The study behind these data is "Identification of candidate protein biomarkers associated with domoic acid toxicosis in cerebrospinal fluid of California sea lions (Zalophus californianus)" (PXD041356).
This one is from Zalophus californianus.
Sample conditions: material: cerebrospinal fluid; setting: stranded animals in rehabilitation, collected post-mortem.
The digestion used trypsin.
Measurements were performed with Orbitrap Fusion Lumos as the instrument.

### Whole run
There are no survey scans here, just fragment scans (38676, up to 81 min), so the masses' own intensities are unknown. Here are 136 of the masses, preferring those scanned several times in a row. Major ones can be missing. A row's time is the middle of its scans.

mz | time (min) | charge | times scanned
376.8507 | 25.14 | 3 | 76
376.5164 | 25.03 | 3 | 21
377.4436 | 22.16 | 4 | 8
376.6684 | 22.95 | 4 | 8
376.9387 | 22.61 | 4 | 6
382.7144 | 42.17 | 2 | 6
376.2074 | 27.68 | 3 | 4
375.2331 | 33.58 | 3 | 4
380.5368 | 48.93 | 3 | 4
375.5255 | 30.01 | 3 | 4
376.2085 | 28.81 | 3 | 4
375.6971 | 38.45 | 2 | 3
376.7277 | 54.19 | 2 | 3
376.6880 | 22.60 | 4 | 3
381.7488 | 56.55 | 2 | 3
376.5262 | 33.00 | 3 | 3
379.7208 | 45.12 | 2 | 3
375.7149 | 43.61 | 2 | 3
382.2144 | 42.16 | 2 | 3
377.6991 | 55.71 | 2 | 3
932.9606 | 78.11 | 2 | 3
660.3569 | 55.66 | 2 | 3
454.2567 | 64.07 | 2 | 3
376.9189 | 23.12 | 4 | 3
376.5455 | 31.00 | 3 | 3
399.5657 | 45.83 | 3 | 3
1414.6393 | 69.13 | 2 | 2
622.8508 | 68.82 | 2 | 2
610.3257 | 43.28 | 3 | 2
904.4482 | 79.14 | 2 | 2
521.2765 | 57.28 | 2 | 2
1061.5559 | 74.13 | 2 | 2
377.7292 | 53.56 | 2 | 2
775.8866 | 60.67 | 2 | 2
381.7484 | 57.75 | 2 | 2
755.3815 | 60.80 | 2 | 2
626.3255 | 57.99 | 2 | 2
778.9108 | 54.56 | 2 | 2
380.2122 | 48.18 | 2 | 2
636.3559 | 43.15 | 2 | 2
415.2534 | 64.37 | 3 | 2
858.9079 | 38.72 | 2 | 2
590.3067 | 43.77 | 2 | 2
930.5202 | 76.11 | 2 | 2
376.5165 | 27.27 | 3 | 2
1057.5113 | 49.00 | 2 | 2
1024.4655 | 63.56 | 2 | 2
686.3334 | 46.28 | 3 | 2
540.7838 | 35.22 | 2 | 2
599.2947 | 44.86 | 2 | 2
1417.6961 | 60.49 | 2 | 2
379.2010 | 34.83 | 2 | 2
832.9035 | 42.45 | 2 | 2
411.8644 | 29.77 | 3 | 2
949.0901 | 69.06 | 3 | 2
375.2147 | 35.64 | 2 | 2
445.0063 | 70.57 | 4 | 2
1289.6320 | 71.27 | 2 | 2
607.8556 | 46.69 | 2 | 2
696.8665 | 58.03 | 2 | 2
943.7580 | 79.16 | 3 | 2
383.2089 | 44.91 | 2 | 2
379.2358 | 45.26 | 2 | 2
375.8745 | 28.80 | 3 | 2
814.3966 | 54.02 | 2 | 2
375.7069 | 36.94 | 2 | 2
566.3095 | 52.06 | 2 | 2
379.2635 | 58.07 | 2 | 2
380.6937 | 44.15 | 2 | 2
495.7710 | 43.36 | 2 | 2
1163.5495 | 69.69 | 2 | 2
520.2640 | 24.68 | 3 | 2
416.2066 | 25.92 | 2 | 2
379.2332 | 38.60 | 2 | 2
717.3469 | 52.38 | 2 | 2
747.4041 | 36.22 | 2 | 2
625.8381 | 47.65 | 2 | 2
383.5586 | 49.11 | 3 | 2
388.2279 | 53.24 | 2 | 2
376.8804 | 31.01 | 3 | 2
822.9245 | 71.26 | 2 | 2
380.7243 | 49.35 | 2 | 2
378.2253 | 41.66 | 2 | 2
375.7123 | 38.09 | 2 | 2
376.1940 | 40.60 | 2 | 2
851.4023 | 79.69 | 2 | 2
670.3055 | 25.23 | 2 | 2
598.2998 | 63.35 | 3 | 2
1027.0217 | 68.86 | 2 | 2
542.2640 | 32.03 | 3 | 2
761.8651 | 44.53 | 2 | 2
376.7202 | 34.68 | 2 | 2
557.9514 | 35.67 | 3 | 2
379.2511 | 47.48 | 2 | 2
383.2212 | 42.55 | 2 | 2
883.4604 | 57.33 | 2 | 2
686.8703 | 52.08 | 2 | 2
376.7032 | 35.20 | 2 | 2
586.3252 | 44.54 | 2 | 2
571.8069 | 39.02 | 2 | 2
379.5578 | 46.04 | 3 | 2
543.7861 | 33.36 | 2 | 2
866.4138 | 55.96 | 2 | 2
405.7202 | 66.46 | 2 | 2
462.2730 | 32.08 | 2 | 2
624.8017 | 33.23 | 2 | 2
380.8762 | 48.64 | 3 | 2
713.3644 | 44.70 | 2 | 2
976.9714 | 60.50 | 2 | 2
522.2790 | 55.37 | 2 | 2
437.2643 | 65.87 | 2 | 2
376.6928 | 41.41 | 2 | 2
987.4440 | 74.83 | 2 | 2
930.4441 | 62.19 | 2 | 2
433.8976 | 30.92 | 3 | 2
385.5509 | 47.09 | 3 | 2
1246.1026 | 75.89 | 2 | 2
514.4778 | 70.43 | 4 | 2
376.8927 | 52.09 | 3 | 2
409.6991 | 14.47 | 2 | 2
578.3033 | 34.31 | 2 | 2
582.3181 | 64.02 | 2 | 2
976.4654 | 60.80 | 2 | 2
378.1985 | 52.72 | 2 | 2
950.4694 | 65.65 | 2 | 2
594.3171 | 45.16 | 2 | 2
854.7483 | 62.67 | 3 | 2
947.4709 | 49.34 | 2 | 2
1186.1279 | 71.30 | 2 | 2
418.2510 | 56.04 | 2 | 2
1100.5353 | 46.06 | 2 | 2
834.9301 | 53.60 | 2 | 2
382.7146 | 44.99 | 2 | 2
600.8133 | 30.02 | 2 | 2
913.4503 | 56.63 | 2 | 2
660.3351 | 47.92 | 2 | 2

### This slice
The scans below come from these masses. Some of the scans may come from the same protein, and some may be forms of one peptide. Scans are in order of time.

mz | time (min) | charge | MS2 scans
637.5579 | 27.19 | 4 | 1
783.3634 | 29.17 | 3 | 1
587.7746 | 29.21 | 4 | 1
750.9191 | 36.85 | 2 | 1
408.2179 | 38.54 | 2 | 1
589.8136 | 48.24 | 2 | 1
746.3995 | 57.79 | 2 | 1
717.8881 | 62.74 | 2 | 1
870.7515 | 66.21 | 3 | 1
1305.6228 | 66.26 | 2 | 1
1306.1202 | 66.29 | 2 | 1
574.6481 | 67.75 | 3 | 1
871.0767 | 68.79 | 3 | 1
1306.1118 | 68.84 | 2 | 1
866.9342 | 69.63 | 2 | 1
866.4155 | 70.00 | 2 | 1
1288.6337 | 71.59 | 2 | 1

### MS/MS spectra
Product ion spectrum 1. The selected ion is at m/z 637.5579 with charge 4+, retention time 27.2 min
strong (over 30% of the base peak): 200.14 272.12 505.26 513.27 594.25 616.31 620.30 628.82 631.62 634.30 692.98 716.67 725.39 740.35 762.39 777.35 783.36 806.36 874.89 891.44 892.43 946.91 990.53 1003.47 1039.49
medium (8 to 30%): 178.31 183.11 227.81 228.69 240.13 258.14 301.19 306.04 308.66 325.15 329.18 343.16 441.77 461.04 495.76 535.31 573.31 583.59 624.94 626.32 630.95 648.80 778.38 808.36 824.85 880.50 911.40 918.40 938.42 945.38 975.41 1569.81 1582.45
Peptide: AKEAAALGSHGSC[Carbamidomethyl]STEVEKETQEK
Chance of being right: 0.99
From: V-type proton ATPase subunit G (LOC113936464, A0A6J2F2D9)
Marked peaks:
505.26  y4
634.30  y5
762.39  y6
891.44  y7
495.76  y8++
806.36  y14++
874.89  y15++
583.59  y15+++
918.40  y16++
946.91  y17++
631.62  y17+++
1003.47  y18++
692.98  y19+++
716.67  y20+++
740.35  y21+++
783.36  y22+++
200.14  b2
329.18  b3
258.14  y2-H2O
183.11  b2-NH3
301.19  a3
272.12  int(EAA)
343.16  int(EAAA)

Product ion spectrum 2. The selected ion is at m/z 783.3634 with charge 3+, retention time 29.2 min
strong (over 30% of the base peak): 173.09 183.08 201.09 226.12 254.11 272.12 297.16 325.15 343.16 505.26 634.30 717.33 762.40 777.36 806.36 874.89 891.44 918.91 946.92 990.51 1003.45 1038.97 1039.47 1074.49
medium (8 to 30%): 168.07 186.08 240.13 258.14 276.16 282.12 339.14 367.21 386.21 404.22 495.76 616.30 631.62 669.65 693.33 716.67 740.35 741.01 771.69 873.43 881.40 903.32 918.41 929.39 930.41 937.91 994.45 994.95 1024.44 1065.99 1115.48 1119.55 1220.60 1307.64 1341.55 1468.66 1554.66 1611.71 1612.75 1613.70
Compared with scan 1, the neutral mass is about 199.13 Da lighter. The peaks in common include that scan's y8++, y14++, y15++, y16++, y17++, y18++, y20+++ and y21+++.
Peptide: EAAALGSHGSC[Carbamidomethyl]STEVEKETQEK
Chance of being right: 0.99
From: V-type proton ATPase subunit G (LOC113936464, A0A6J2F2D9)
Marked peaks:
276.16  y2
404.22  y3
505.26  y4
634.30  y5
762.40  y6
891.44  y7
990.51  y8
495.76  y8++
1119.55  y9
1220.60  y10
1307.64  y11
1611.71  y14
806.36  y14++
874.89  y15++
918.41  y16++
946.92  y17++
1003.45  y18++
1038.97  y19++
1074.49  y20++
716.67  y20+++
740.35  y21+++
201.09  b2
272.12  b3
343.16  b4
881.40  b10
258.14  y2-H2O
386.21  y3-H2O
616.30  y5-H2O
873.43  y7-H2O
937.91  y17-H2O++
994.45  y18-H2O++
994.95  y18-NH3++
1065.99  y20-NH3++
183.08  b2-H2O
254.11  b3-H2O
325.15  b4-H2O
173.09  a2
777.36  parent-H2O+++
282.12  int(GSH)
918.91  y16++ iso1
1039.47  y19++ iso1

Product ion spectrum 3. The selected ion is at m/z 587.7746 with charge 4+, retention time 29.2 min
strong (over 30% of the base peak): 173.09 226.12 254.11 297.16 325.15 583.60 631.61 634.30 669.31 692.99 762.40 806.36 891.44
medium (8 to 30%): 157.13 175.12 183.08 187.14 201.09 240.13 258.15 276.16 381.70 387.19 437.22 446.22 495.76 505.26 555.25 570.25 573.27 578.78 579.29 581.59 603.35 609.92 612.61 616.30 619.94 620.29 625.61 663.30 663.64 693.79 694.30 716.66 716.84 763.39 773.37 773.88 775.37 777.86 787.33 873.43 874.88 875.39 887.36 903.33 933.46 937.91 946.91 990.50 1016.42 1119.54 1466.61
The same neutral mass as scan 2, at another charge and at about the same time. The peaks in common include scan 2's y7, y8, y8++, y9, y14++, y15++, y17++ and y20+++.
Peptide: EAAALGSHGSC[Carbamidomethyl]STEVEKETQEK
Chance of being right: 0.99
From: V-type proton ATPase subunit G (LOC113936464, A0A6J2F2D9)
Marked peaks:
276.16  y2
505.26  y4
634.30  y5
762.40  y6
381.70  y6++
891.44  y7
446.22  y7++
990.50  y8
495.76  y8++
1119.54  y9
777.86  y13++
806.36  y14++
874.88  y15++
583.60  y15+++
612.61  y16+++
946.91  y17++
631.61  y17+++
669.31  y18+++
692.99  y19+++
716.66  y20+++
201.09  b2
258.15  y2-H2O
387.19  y3-NH3
616.30  y5-H2O
873.43  y7-H2O
437.22  y7-H2O++
937.91  y17-H2O++
183.08  b2-H2O
254.11  b3-H2O
325.15  b4-H2O
173.09  a2
875.39  y15++ iso1

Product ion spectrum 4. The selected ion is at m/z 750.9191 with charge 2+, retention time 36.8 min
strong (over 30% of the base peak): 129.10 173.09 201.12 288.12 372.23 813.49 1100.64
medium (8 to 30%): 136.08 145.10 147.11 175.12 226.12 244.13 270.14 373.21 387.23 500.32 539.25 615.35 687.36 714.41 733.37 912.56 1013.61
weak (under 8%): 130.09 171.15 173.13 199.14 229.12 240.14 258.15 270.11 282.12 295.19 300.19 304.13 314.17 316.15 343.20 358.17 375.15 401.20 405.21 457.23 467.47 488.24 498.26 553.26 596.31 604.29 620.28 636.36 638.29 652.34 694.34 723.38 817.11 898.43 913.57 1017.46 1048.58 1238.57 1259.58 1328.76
Peptide: TADISTVVVDKPQK
Chance of being right: 0.99
From: Long-chain-fatty-acid--CoA ligase (ACSL6, A0A6J2E6D8)
Marked peaks:
147.11  y1
372.23  y3
500.32  y4
615.35  y5
714.41  y6
813.49  y7
912.56  y8
1013.61  y9
1100.64  y10
1328.76  y12
173.09  b2
288.12  b3
401.20  b4
488.24  b5
129.10  y1-H2O
130.09  y1-NH3
258.15  y2-NH3
270.11  b3-H2O
145.10  a2
171.15  int(VV-CO)
173.13  int(IS-CO)
199.14  int(VV)
201.12  int(IS)
226.12  int(PQ)
229.12  int(DI)
244.13  int(DK)
300.19  int(TVV)
314.17  int(VVD)
316.15  int(DIS)
343.20  int(VDK)
387.23  int(STVV)

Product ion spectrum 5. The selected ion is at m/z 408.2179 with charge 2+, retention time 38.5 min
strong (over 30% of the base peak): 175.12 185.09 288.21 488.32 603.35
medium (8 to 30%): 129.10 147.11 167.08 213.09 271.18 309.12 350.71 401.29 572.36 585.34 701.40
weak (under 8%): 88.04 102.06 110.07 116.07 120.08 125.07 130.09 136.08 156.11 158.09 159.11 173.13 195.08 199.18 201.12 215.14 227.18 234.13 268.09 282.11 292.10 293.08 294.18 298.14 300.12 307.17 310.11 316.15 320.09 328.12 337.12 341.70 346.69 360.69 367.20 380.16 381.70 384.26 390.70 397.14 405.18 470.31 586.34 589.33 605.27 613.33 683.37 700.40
Peptide: DPDSILR
Chance of being right: 0.99
From: Aspartate aminotransferase (GOT1, A0A6J2D9P4)
Marked peaks:
175.12  y1
288.21  y2
401.29  y3
488.32  y4
603.35  y5
700.40  y6
350.71  y6++
213.09  b2
328.12  b3
158.09  y1-NH3
271.18  y2-NH3
384.26  y3-NH3
470.31  y4-H2O
585.34  y5-H2O
341.70  y6-H2O++
195.08  b2-H2O
310.11  b3-H2O
397.14  b4-H2O
88.04  a1
185.09  a2
300.12  a3
173.13  int(SI-CO)
199.18  int(IL-CO)
201.12  int(SI)
227.18  int(IL)
298.14  int(DSI-H2O)
316.15  int(DSI)

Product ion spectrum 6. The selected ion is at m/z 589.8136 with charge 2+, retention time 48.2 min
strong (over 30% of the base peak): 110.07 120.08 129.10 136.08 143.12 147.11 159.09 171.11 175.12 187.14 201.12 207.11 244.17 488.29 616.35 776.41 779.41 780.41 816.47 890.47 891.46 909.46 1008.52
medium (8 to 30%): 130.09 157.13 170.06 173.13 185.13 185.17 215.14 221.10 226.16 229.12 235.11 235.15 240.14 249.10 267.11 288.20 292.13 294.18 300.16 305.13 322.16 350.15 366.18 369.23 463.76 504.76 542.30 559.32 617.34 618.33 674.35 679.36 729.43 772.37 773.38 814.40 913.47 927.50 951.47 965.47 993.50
Peptide: AYQSLGAPFPK
Chance of being right: 0.99
From: Neurosecretory protein VGF (VGF, A0A6J2EIV0)
Marked peaks:
147.11  y1
244.17  y2
488.29  y4
559.32  y5
616.35  y6
729.43  y7
816.47  y8
235.11  b2
129.10  y1-H2O
130.09  y1-NH3
226.16  y2-H2O
542.30  y5-NH3
927.50  y9-NH3
463.76  y9-H2O++
207.11  a2
120.08  Imm-F
136.08  Imm-Y

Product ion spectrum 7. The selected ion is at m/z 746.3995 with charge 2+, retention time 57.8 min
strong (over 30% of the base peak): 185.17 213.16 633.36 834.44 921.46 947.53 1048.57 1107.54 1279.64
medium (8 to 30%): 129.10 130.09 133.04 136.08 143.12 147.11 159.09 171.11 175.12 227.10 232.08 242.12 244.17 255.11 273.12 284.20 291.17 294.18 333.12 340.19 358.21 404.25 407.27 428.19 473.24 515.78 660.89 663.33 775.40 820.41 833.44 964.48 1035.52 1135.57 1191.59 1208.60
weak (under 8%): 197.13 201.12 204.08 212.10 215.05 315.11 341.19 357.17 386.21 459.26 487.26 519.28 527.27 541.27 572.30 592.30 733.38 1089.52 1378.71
Peptide: IVAC[Carbamidomethyl]TLSNPELFK
Chance of being right: 0.99
From: Aspartate aminotransferase (GOT1, A0A6J2D9P4)
Marked peaks:
147.11  y1
294.18  y2
407.27  y3
633.36  y5
834.44  y7
947.53  y8
1048.57  y9
1208.60  y10
1279.64  y11
1378.71  y12
213.16  b2
284.20  b3
129.10  y1-H2O
130.09  y1-NH3
519.28  y4-NH3
515.78  y9-H2O++
1191.59  y10-NH3
527.27  b5-H2O
185.17  a2
143.12  int(VA-CO)
171.11  int(VA)
201.12  int(LS)
204.08  int(AC[Carbamidomethyl]-CO)
212.10  int(NP)
227.10  int(PE)
232.08  int(AC[Carbamidomethyl])
315.11  int(AC[Carbamidomethyl]T-H2O)
333.12  int(AC[Carbamidomethyl]T)
340.19  int(PEL)
487.26  int(PELF)
133.04  Imm-C(cam)

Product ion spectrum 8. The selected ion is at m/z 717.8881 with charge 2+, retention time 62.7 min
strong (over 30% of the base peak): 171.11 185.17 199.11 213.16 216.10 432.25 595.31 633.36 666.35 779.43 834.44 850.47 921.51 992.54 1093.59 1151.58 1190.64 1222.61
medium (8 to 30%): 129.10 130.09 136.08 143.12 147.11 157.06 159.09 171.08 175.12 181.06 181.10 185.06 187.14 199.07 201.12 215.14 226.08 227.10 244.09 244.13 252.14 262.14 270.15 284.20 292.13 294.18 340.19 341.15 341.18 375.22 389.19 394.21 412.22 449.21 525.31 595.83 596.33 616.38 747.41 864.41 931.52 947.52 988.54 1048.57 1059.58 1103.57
Relative to scan 7, this peptide measures about 57.02 Da lighter. Recurring here: scan 7's b2, b3, y1, y2, y5, y7, y8 and y9. Moved by the same mass: scan 7's y10 to 1151.58, y11 to 1222.61.
Peptide: IVACTLSNPELFK
Chance of being right: 0.99
From: Aspartate aminotransferase (GOT1, A0A6J2D9P4)
Marked peaks:
147.11  y1
294.18  y2
633.36  y5
747.41  y6
834.44  y7
947.52  y8
1048.57  y9
1151.58  y10
1222.61  y11
213.16  b2
284.20  b3
129.10  y1-H2O
130.09  y1-NH3
185.17  a2
340.19  int(PEL)
341.15  int(NPE)
389.19  int(ACTL)
412.22  int(LSNP)

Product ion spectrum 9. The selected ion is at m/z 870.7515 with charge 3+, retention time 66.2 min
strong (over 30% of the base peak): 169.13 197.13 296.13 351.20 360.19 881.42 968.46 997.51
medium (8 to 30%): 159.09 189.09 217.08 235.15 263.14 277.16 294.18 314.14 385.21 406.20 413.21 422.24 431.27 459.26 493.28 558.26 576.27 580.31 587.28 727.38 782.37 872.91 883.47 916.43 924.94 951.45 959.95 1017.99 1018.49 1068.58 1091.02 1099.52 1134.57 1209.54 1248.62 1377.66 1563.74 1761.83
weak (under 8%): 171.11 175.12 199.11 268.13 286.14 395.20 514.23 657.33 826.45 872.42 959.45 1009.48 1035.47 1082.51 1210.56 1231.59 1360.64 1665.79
Peptide: DTPVYVSSPTWENHNGVFSAAGFK
Chance of being right: 0.99
From: Aspartate aminotransferase (GOT1, A0A6J2D9P4)
Marked peaks:
294.18  y2
351.20  y3
422.24  y4
493.28  y5
580.31  y6
727.38  y7
826.45  y8
883.47  y9
997.51  y10
1134.57  y11
1248.62  y12
1377.66  y13
1563.74  y14
782.37  y14++
1761.83  y16
881.42  y16++
924.94  y17++
968.46  y18++
1017.99  y19++
1099.52  y20++
217.08  b2
314.14  b3
413.21  b4
576.27  b5
277.16  y2-NH3
1231.59  y12-NH3
1360.64  y13-NH3
872.42  y16-H2O++
872.91  y16-NH3++
916.43  y17-NH3++
959.45  y18-H2O++
959.95  y18-NH3++
1009.48  y19-NH3++
1091.02  y20-NH3++
296.13  b3-H2O
395.20  b4-H2O
558.26  b5-H2O
657.33  b6-H2O
189.09  a2
286.14  a3
385.21  a4
169.13  int(PV-CO)
171.11  int(TP-CO)
197.13  int(PV)
199.11  int(TP)
235.15  int(VY-CO)
263.14  int(VY)
360.19  int(PVY)
459.26  int(PVYV)
514.23  int(PTWE)
159.09  Imm-W
1018.49  y19++ iso1

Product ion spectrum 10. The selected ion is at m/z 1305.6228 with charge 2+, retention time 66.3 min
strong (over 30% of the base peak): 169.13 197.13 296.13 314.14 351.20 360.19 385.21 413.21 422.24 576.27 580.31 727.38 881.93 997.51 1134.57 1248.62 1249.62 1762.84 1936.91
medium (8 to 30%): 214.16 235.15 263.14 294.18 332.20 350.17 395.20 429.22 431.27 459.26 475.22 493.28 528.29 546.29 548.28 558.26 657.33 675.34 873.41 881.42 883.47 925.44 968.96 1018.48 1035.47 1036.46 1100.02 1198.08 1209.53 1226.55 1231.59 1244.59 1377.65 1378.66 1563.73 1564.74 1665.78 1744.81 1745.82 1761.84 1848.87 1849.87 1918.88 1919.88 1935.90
Same neutral mass as scan 9, at another charge and at about the same time. Recurring here: scan 9's y9, y10, y11, y12, y13, y14, y16 and y16++.
Peptide: DTPVYVSSPTWENHNGVFSAAGFK
Chance of being right: 0.99
From: Aspartate aminotransferase (GOT1, A0A6J2D9P4)
Marked peaks:
294.18  y2
351.20  y3
422.24  y4
493.28  y5
580.31  y6
727.38  y7
883.47  y9
997.51  y10
1134.57  y11
1248.62  y12
1377.65  y13
1563.73  y14
1761.84  y16
881.42  y16++
1848.87  y17
1935.90  y18
314.14  b3
413.21  b4
576.27  b5
675.34  b6
1231.59  y12-NH3
1744.81  y16-NH3
1918.88  y18-NH3
296.13  b3-H2O
395.20  b4-H2O
558.26  b5-H2O
657.33  b6-H2O
385.21  a4
548.28  a5
169.13  int(PV-CO)
197.13  int(PV)
235.15  int(VY-CO)
263.14  int(VY)
350.17  int(YVS)
360.19  int(PVY)
459.26  int(PVYV)
546.29  int(PVYVS)
1249.62  y12 iso1
1378.66  y13 iso1
1564.74  y14 iso1
1745.82  y16-NH3 iso1
1919.88  y18-NH3 iso1

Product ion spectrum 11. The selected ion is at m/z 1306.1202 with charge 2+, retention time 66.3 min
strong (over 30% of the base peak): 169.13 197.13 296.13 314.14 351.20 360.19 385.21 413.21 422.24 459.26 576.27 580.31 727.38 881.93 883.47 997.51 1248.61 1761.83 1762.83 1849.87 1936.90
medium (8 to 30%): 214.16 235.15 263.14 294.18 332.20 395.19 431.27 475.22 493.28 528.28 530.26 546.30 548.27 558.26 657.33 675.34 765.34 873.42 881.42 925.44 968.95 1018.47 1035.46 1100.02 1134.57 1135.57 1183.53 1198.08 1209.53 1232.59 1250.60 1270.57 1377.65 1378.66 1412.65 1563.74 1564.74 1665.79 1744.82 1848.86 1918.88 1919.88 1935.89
Relative to scan 9, the neutral mass is about 0.99 Da heavier. The peaks in common include that scan's y3, y4, y5, y6, y7, y9, y10 and y11. Moved by the same mass, divided by the ion's charge: that scan's y13 to 1378.66, y14 to 1564.74, y16 to 1762.83, y16++ to 881.93, y17++ to 925.44.
Peptide: DTPVYVSSPTWEN[Deamidated]HNGVFSAAGFK
Chance of being right: 0.80
Other contenders: DTPVYVSSPTWENHNGVFSAAGFK isolated at M+1 [0.10]
Deamidation and a 13C precursor both add about 1 Da.
From: Aspartate aminotransferase (GOT1, A0A6J2D9P4)
Marked peaks (best match):
294.18  y2
351.20  y3
422.24  y4
493.28  y5
580.31  y6
727.38  y7
883.47  y9
997.51  y10
1134.57  y11
1378.66  y13
1564.74  y14
1665.79  y15
1762.83  y16
881.93  y16++
1849.87  y17
925.44  y17++
1936.90  y18
968.95  y18++
1018.47  y19++
1100.02  y20++
1198.08  y22++
1248.61  y23++
314.14  b3
413.21  b4
576.27  b5
675.34  b6
1232.59  y12-NH3
1744.82  y16-H2O
873.42  y16-NH3++
1918.88  y18-H2O
1919.88  y18-NH3
296.13  b3-H2O
395.19  b4-H2O
558.26  b5-H2O
657.33  b6-H2O
385.21  a4
548.27  a5
169.13  int(PV-CO)
197.13  int(PV)
235.15  int(VY-CO)
263.14  int(VY)
360.19  int(PVY)
459.26  int(PVYV)
546.30  int(PVYVS)
1135.57  y11 iso1

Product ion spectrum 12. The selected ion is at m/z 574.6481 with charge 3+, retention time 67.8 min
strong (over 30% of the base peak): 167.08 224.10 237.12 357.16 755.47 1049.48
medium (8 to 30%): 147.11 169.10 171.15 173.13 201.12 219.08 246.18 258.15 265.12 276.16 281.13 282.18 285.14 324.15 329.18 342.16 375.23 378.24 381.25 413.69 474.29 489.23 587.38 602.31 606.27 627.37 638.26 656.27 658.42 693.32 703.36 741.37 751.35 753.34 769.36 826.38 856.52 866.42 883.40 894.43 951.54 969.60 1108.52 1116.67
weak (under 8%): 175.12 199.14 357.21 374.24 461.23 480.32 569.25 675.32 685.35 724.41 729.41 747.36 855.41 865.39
Peptide: TYGFHFITPALVVEK
Chance of being right: 0.99
From: Dynein light intermediate chain (DYNC1LI2, A0A6J2F0F1)
Marked peaks:
147.11  y1
276.16  y2
375.23  y3
474.29  y4
587.38  y5
658.42  y6
755.47  y7
378.24  y7++
856.52  y8
969.60  y9
1116.67  y10
627.37  y11++
729.41  y13++
265.12  b2
606.27  b5
753.34  b6
866.42  b7
258.15  y2-H2O
357.21  y3-H2O
237.12  a2
282.18  int(PAL)
342.16  int(GFH)
381.25  int(PALV)
480.32  int(PALVV)
489.23  int(GFHF)

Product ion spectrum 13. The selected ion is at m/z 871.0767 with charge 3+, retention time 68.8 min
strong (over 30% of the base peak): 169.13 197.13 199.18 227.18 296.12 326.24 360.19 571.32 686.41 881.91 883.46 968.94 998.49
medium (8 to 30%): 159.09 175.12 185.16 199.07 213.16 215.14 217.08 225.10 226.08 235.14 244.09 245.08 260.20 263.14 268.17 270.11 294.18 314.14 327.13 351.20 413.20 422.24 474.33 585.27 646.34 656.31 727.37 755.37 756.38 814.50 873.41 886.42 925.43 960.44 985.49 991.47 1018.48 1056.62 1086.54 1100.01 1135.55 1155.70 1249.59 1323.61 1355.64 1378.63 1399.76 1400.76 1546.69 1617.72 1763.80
Against scan 9, this peptide measures about 0.98 Da heavier. The peaks in common include that scan's b2, b3, b4, y2, y3, y4, y7 and y9. Shifted by that mass, divided by the ion's charge: that scan's y10 to 998.49, y11 to 1135.55, y12 to 1249.59, y13 to 1378.63, y16++ to 881.91.
Peptide: DTPVYVSSPTWENHN[Deamidated]GVFSAAGFK
Chance of being right: 0.99
From: Aspartate aminotransferase (GOT1, A0A6J2D9P4)
Marked peaks:
294.18  y2
351.20  y3
422.24  y4
727.37  y7
883.46  y9
998.49  y10
1135.55  y11
1249.59  y12
1378.63  y13
881.91  y16++
925.43  y17++
968.94  y18++
1018.48  y19++
1100.01  y20++
217.08  b2
314.14  b3
413.20  b4
873.41  y16-NH3++
960.44  y18-NH3++
199.07  b2-H2O
296.12  b3-H2O
360.19  int(PVY)
159.09  Imm-W

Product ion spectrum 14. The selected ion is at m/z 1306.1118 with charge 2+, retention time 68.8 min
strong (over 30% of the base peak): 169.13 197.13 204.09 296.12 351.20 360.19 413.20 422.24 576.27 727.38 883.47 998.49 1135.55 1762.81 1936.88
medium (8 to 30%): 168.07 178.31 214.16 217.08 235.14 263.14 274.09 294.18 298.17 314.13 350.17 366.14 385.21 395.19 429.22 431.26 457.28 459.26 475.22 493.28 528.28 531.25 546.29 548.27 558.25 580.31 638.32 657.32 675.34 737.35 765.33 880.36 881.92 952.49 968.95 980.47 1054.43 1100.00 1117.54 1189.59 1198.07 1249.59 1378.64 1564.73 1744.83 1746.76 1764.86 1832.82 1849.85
Same neutral mass as scan 13, in a different charge state and at about the same time. Shared peaks include that scan's y9, y10, y11, y12, y13, y16++, y18++ and y20++.
Peptide: DTPVYVSSPTWENHN[Deamidated]GVFSAAGFK
Chance of being right: 0.99
From: Aspartate aminotransferase (GOT1, A0A6J2D9P4)
Marked peaks:
294.18  y2
351.20  y3
422.24  y4
493.28  y5
580.31  y6
727.38  y7
883.47  y9
998.49  y10
1135.55  y11
1249.59  y12
1378.64  y13
1564.73  y14
1762.81  y16
881.92  y16++
1849.85  y17
1936.88  y18
968.95  y18++
1100.00  y20++
1198.07  y22++
217.08  b2
314.13  b3
413.20  b4
576.27  b5
675.34  b6
1117.54  y11-H2O
1832.82  y17-NH3
296.12  b3-H2O
395.19  b4-H2O
558.25  b5-H2O
657.32  b6-H2O
385.21  a4
548.27  a5
169.13  int(PV-CO)
197.13  int(PV)
235.14  int(VY-CO)
263.14  int(VY)
298.17  int(TPV)
350.17  int(YVS)
360.19  int(PVY)
459.26  int(PVYV)
546.29  int(PVYVS)
765.33  int(PTWENH)

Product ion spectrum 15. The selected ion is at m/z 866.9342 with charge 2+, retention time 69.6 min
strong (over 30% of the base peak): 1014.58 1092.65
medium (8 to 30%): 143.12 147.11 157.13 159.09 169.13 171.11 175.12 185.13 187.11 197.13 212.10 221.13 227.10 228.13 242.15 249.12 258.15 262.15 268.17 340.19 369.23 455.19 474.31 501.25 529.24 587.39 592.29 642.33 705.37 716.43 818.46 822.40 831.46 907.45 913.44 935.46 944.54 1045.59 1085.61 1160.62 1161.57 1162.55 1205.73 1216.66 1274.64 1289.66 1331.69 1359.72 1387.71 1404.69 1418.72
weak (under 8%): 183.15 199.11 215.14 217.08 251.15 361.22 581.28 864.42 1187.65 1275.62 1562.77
Peptide: GLGTDEDTLDEILVSR
Chance of being right: 0.99
From: Annexin (ANXA1, A0A6J2F3V1)
Marked peaks:
175.12  y1
262.15  y2
361.22  y3
474.31  y4
587.39  y5
716.43  y6
831.46  y7
944.54  y8
1045.59  y9
1160.62  y10
1289.66  y11
1404.69  y12
171.11  b2
228.13  b3
143.12  a2

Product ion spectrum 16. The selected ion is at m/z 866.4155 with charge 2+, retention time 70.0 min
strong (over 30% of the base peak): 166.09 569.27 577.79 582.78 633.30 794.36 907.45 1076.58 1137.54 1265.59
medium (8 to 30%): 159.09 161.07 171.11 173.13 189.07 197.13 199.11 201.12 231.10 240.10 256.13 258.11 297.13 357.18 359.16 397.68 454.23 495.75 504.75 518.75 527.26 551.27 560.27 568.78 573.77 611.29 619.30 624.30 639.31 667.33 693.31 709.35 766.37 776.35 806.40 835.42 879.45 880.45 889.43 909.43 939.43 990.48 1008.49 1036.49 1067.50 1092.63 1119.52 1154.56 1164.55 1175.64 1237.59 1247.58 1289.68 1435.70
Peptide: TPGTWNHITEQIGMF
Chance of being right: 0.99
From: Aspartate aminotransferase (GOT1, A0A6J2D9P4)
Marked peaks:
166.09  y1
297.13  y2
199.11  b2
256.13  b3
357.18  b4
794.36  b7
397.68  b7++
907.45  b8
454.23  b8++
1008.49  b9
504.75  b9++
1137.54  b10
569.27  b10++
1265.59  b11
633.30  b11++
1435.70  b13
776.35  b7-H2O
889.43  b8-H2O
990.48  b9-H2O
495.75  b9-H2O++
1119.52  b10-H2O
560.27  b10-H2O++
1247.58  b11-H2O
624.30  b11-H2O++
709.35  b13-H2O++
171.11  a2
766.37  a7
879.45  a8
1237.59  a11
161.07  int(GM-CO)
189.07  int(GM)
231.10  int(TE)
240.10  int(EQ-H2O)
258.11  int(EQ)
359.16  int(TEQ)
693.31  int(PGTWNH)
159.09  Imm-W

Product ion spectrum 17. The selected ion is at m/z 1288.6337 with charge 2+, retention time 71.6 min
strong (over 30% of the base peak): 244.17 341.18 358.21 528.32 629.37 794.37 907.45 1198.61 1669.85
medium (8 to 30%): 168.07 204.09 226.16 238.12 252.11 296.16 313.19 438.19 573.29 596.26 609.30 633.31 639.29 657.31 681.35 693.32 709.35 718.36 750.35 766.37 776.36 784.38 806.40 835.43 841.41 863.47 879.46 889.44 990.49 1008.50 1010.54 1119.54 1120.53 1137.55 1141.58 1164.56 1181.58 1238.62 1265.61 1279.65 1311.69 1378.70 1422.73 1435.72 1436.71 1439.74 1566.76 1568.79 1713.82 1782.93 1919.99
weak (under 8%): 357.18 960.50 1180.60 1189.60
Against scan 16, this peptide measures about 844.44 Da heavier. Shared peaks include scan 16's b4, b7, b8, b9, b10, b11, b11++ and b13. Shifted by that mass: that scan's y1 to 1010.54 (y9 here), y2 to 1141.58 (y10 here).
Peptide: TPGTWNHITEQIGMFSFTGLNPK
Chance of being right: 0.99
From: Aspartate aminotransferase (GOT1, A0A6J2D9P4)
Marked peaks:
244.17  y2
358.21  y3
528.32  y5
629.37  y6
863.47  y8
1010.54  y9
1141.58  y10
1198.61  y11
1311.69  y12
1439.74  y13
1568.79  y14
1669.85  y15
835.43  y15++
1782.93  y16
1919.99  y17
960.50  y17++
1189.60  y21++
357.18  b4
657.31  b6
794.37  b7
907.45  b8
1008.50  b9
1137.55  b10
1265.61  b11
633.31  b11++
1378.70  b12
1435.72  b13
718.36  b13++
1566.76  b14
1713.82  b15
226.16  y2-H2O
341.18  y3-NH3
1180.60  y11-H2O
1181.58  y11-NH3
1422.73  y13-NH3
238.12  b3-H2O
639.29  b6-H2O
776.36  b7-H2O
889.44  b8-H2O
990.49  b9-H2O
1119.54  b10-H2O
1120.53  b10-NH3
681.35  b12-NH3++
709.35  b13-H2O++
766.37  a7
879.46  a8
1279.65  parent-H2O++
252.11  int(NH)
438.19  int(WNH)
693.32  int(PGTWNH)

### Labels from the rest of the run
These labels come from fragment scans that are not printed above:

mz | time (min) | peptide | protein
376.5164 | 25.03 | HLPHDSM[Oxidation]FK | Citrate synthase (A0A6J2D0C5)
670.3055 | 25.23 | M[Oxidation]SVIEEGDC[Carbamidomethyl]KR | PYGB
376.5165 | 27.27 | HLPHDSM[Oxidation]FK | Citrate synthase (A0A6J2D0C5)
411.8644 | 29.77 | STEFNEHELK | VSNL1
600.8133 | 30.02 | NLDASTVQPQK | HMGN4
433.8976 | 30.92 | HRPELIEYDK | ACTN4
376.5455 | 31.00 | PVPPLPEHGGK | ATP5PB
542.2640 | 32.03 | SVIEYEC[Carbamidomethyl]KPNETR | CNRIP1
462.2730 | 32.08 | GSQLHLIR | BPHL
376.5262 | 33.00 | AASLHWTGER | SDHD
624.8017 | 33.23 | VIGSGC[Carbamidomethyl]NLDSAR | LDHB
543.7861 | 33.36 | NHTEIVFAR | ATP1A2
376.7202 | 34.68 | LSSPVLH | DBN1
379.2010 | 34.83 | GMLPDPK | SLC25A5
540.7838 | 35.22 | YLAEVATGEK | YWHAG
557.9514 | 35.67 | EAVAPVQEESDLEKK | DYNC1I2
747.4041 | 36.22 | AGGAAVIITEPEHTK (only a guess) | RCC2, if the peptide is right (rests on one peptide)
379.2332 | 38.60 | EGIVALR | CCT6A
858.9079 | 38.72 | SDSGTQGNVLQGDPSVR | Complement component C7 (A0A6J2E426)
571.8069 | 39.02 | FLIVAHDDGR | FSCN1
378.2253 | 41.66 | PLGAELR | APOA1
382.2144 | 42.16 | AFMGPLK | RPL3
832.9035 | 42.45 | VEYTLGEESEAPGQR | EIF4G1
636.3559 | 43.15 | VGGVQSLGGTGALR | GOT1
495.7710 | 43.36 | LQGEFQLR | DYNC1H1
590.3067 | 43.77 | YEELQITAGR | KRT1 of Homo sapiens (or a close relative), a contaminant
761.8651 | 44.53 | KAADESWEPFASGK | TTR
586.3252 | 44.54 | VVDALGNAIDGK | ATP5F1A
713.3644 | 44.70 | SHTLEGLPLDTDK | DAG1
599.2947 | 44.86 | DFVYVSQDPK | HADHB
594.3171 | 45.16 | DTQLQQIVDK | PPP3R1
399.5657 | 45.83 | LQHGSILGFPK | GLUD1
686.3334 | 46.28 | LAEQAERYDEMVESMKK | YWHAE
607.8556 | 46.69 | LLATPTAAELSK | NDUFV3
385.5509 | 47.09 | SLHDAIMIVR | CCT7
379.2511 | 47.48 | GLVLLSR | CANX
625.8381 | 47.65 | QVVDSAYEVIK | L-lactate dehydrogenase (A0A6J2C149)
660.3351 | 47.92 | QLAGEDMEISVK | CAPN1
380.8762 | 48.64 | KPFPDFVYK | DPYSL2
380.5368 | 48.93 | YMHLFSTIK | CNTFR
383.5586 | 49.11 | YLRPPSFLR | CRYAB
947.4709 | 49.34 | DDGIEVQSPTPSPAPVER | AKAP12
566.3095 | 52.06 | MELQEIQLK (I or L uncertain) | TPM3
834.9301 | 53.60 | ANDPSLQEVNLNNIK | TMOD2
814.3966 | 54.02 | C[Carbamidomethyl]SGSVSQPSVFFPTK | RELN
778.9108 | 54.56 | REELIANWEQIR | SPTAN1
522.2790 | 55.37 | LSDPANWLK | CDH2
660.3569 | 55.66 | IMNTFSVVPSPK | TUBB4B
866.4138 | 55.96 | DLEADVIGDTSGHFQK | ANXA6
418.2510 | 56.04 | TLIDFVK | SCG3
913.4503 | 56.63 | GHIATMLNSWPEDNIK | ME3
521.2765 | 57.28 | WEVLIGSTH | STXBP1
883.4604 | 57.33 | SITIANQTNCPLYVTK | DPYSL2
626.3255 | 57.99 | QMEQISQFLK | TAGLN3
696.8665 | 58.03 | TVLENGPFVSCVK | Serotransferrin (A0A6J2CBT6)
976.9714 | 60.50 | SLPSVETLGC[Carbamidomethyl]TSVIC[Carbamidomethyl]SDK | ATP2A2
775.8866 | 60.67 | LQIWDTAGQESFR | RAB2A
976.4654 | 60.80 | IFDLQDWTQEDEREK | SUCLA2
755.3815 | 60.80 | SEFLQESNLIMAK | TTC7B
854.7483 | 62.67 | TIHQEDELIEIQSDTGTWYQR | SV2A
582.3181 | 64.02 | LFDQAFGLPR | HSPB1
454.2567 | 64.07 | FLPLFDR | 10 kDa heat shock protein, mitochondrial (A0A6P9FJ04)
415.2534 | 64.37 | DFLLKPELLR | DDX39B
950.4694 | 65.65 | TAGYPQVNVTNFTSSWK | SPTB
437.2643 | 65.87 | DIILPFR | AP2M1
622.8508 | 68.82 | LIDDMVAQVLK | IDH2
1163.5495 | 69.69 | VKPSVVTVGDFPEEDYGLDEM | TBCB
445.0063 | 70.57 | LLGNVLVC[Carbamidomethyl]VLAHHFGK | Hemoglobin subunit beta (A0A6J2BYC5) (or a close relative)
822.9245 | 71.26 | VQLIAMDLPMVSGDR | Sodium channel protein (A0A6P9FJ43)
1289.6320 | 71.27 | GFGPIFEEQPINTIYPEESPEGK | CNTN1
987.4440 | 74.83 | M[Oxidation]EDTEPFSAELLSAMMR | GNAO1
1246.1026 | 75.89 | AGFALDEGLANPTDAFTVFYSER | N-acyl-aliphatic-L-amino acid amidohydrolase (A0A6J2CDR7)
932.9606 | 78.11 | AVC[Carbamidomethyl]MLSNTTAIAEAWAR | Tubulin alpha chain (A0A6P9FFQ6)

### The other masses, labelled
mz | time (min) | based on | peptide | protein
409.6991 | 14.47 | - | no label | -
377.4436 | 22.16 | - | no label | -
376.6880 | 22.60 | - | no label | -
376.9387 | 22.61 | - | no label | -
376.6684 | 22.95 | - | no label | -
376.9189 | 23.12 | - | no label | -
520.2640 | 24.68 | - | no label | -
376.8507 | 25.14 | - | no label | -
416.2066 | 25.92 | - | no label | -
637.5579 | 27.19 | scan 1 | AKEAAALGSHGSC[Carbamidomethyl]STEVEKETQEK | V-type proton ATPase subunit G (A0A6J2F2D9)
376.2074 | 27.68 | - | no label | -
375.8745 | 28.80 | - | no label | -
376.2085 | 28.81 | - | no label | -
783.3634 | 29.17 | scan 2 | EAAALGSHGSC[Carbamidomethyl]STEVEKETQEK | V-type proton ATPase subunit G (A0A6J2F2D9)
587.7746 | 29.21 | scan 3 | EAAALGSHGSC[Carbamidomethyl]STEVEKETQEK | V-type proton ATPase subunit G (A0A6J2F2D9)
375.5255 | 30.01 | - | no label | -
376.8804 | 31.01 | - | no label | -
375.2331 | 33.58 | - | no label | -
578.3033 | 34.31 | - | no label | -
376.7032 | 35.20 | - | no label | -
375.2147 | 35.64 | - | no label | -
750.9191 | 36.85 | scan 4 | TADISTVVVDKPQK | ACSL6
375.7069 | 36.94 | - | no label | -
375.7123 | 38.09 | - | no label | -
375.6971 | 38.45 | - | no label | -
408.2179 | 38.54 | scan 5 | DPDSILR | GOT1
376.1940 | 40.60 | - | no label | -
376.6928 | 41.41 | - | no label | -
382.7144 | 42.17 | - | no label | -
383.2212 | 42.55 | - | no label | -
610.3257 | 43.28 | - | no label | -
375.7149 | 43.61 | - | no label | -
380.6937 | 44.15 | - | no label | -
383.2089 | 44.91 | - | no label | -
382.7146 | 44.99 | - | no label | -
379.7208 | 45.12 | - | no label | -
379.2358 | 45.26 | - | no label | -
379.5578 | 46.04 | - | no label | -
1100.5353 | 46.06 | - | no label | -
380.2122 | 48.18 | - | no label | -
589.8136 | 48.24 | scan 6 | AYQSLGAPFPK | VGF
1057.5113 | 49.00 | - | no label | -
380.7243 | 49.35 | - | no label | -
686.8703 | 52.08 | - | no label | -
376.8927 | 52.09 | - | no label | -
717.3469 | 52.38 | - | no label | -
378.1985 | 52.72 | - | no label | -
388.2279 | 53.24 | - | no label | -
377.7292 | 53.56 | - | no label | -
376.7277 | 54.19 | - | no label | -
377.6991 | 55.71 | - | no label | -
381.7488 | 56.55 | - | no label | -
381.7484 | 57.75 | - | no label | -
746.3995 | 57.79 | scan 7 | IVAC[Carbamidomethyl]TLSNPELFK | GOT1
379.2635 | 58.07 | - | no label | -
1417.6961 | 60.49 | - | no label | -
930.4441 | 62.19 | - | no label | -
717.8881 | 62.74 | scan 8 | IVACTLSNPELFK | GOT1
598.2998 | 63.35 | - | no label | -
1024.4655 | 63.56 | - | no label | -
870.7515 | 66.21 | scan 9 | DTPVYVSSPTWENHNGVFSAAGFK | GOT1
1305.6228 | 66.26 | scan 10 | DTPVYVSSPTWENHNGVFSAAGFK | GOT1
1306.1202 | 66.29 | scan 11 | DTPVYVSSPTWEN[Deamidated]HNGVFSAAGFK (uncertain) | GOT1
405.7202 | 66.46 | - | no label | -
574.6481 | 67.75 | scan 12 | TYGFHFITPALVVEK | DYNC1LI2
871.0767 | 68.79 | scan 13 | DTPVYVSSPTWENHN[Deamidated]GVFSAAGFK | GOT1
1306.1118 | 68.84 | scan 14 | DTPVYVSSPTWENHN[Deamidated]GVFSAAGFK | GOT1
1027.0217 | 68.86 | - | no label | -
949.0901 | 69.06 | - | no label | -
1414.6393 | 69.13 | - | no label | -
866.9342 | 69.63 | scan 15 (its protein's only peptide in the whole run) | GLGTDEDTLDEILVSR | ANXA1 (rests on one peptide)
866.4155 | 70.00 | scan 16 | TPGTWNHITEQIGMF | GOT1
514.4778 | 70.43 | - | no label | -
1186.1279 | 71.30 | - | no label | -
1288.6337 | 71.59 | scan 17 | TPGTWNHITEQIGMFSFTGLNPK | GOT1
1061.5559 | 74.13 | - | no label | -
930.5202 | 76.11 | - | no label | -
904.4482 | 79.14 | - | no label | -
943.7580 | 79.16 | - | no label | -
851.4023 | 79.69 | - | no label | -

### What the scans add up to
- Scans 1, 2 and 3: 2 peptides of V-type proton ATPase subunit G (LOC113936464, A0A6J2F2D9). These scans cover residues 57-80 of its 118 residues.
- Scans 5, 7, 8, 9, 10, 11, 13, 14, 16 and 17: 5 peptides of Aspartate aminotransferase (GOT1, A0A6J2D9P4). These scans cover residues 131-154, 277-283, 306-318 and 347-369 of its 413 residues.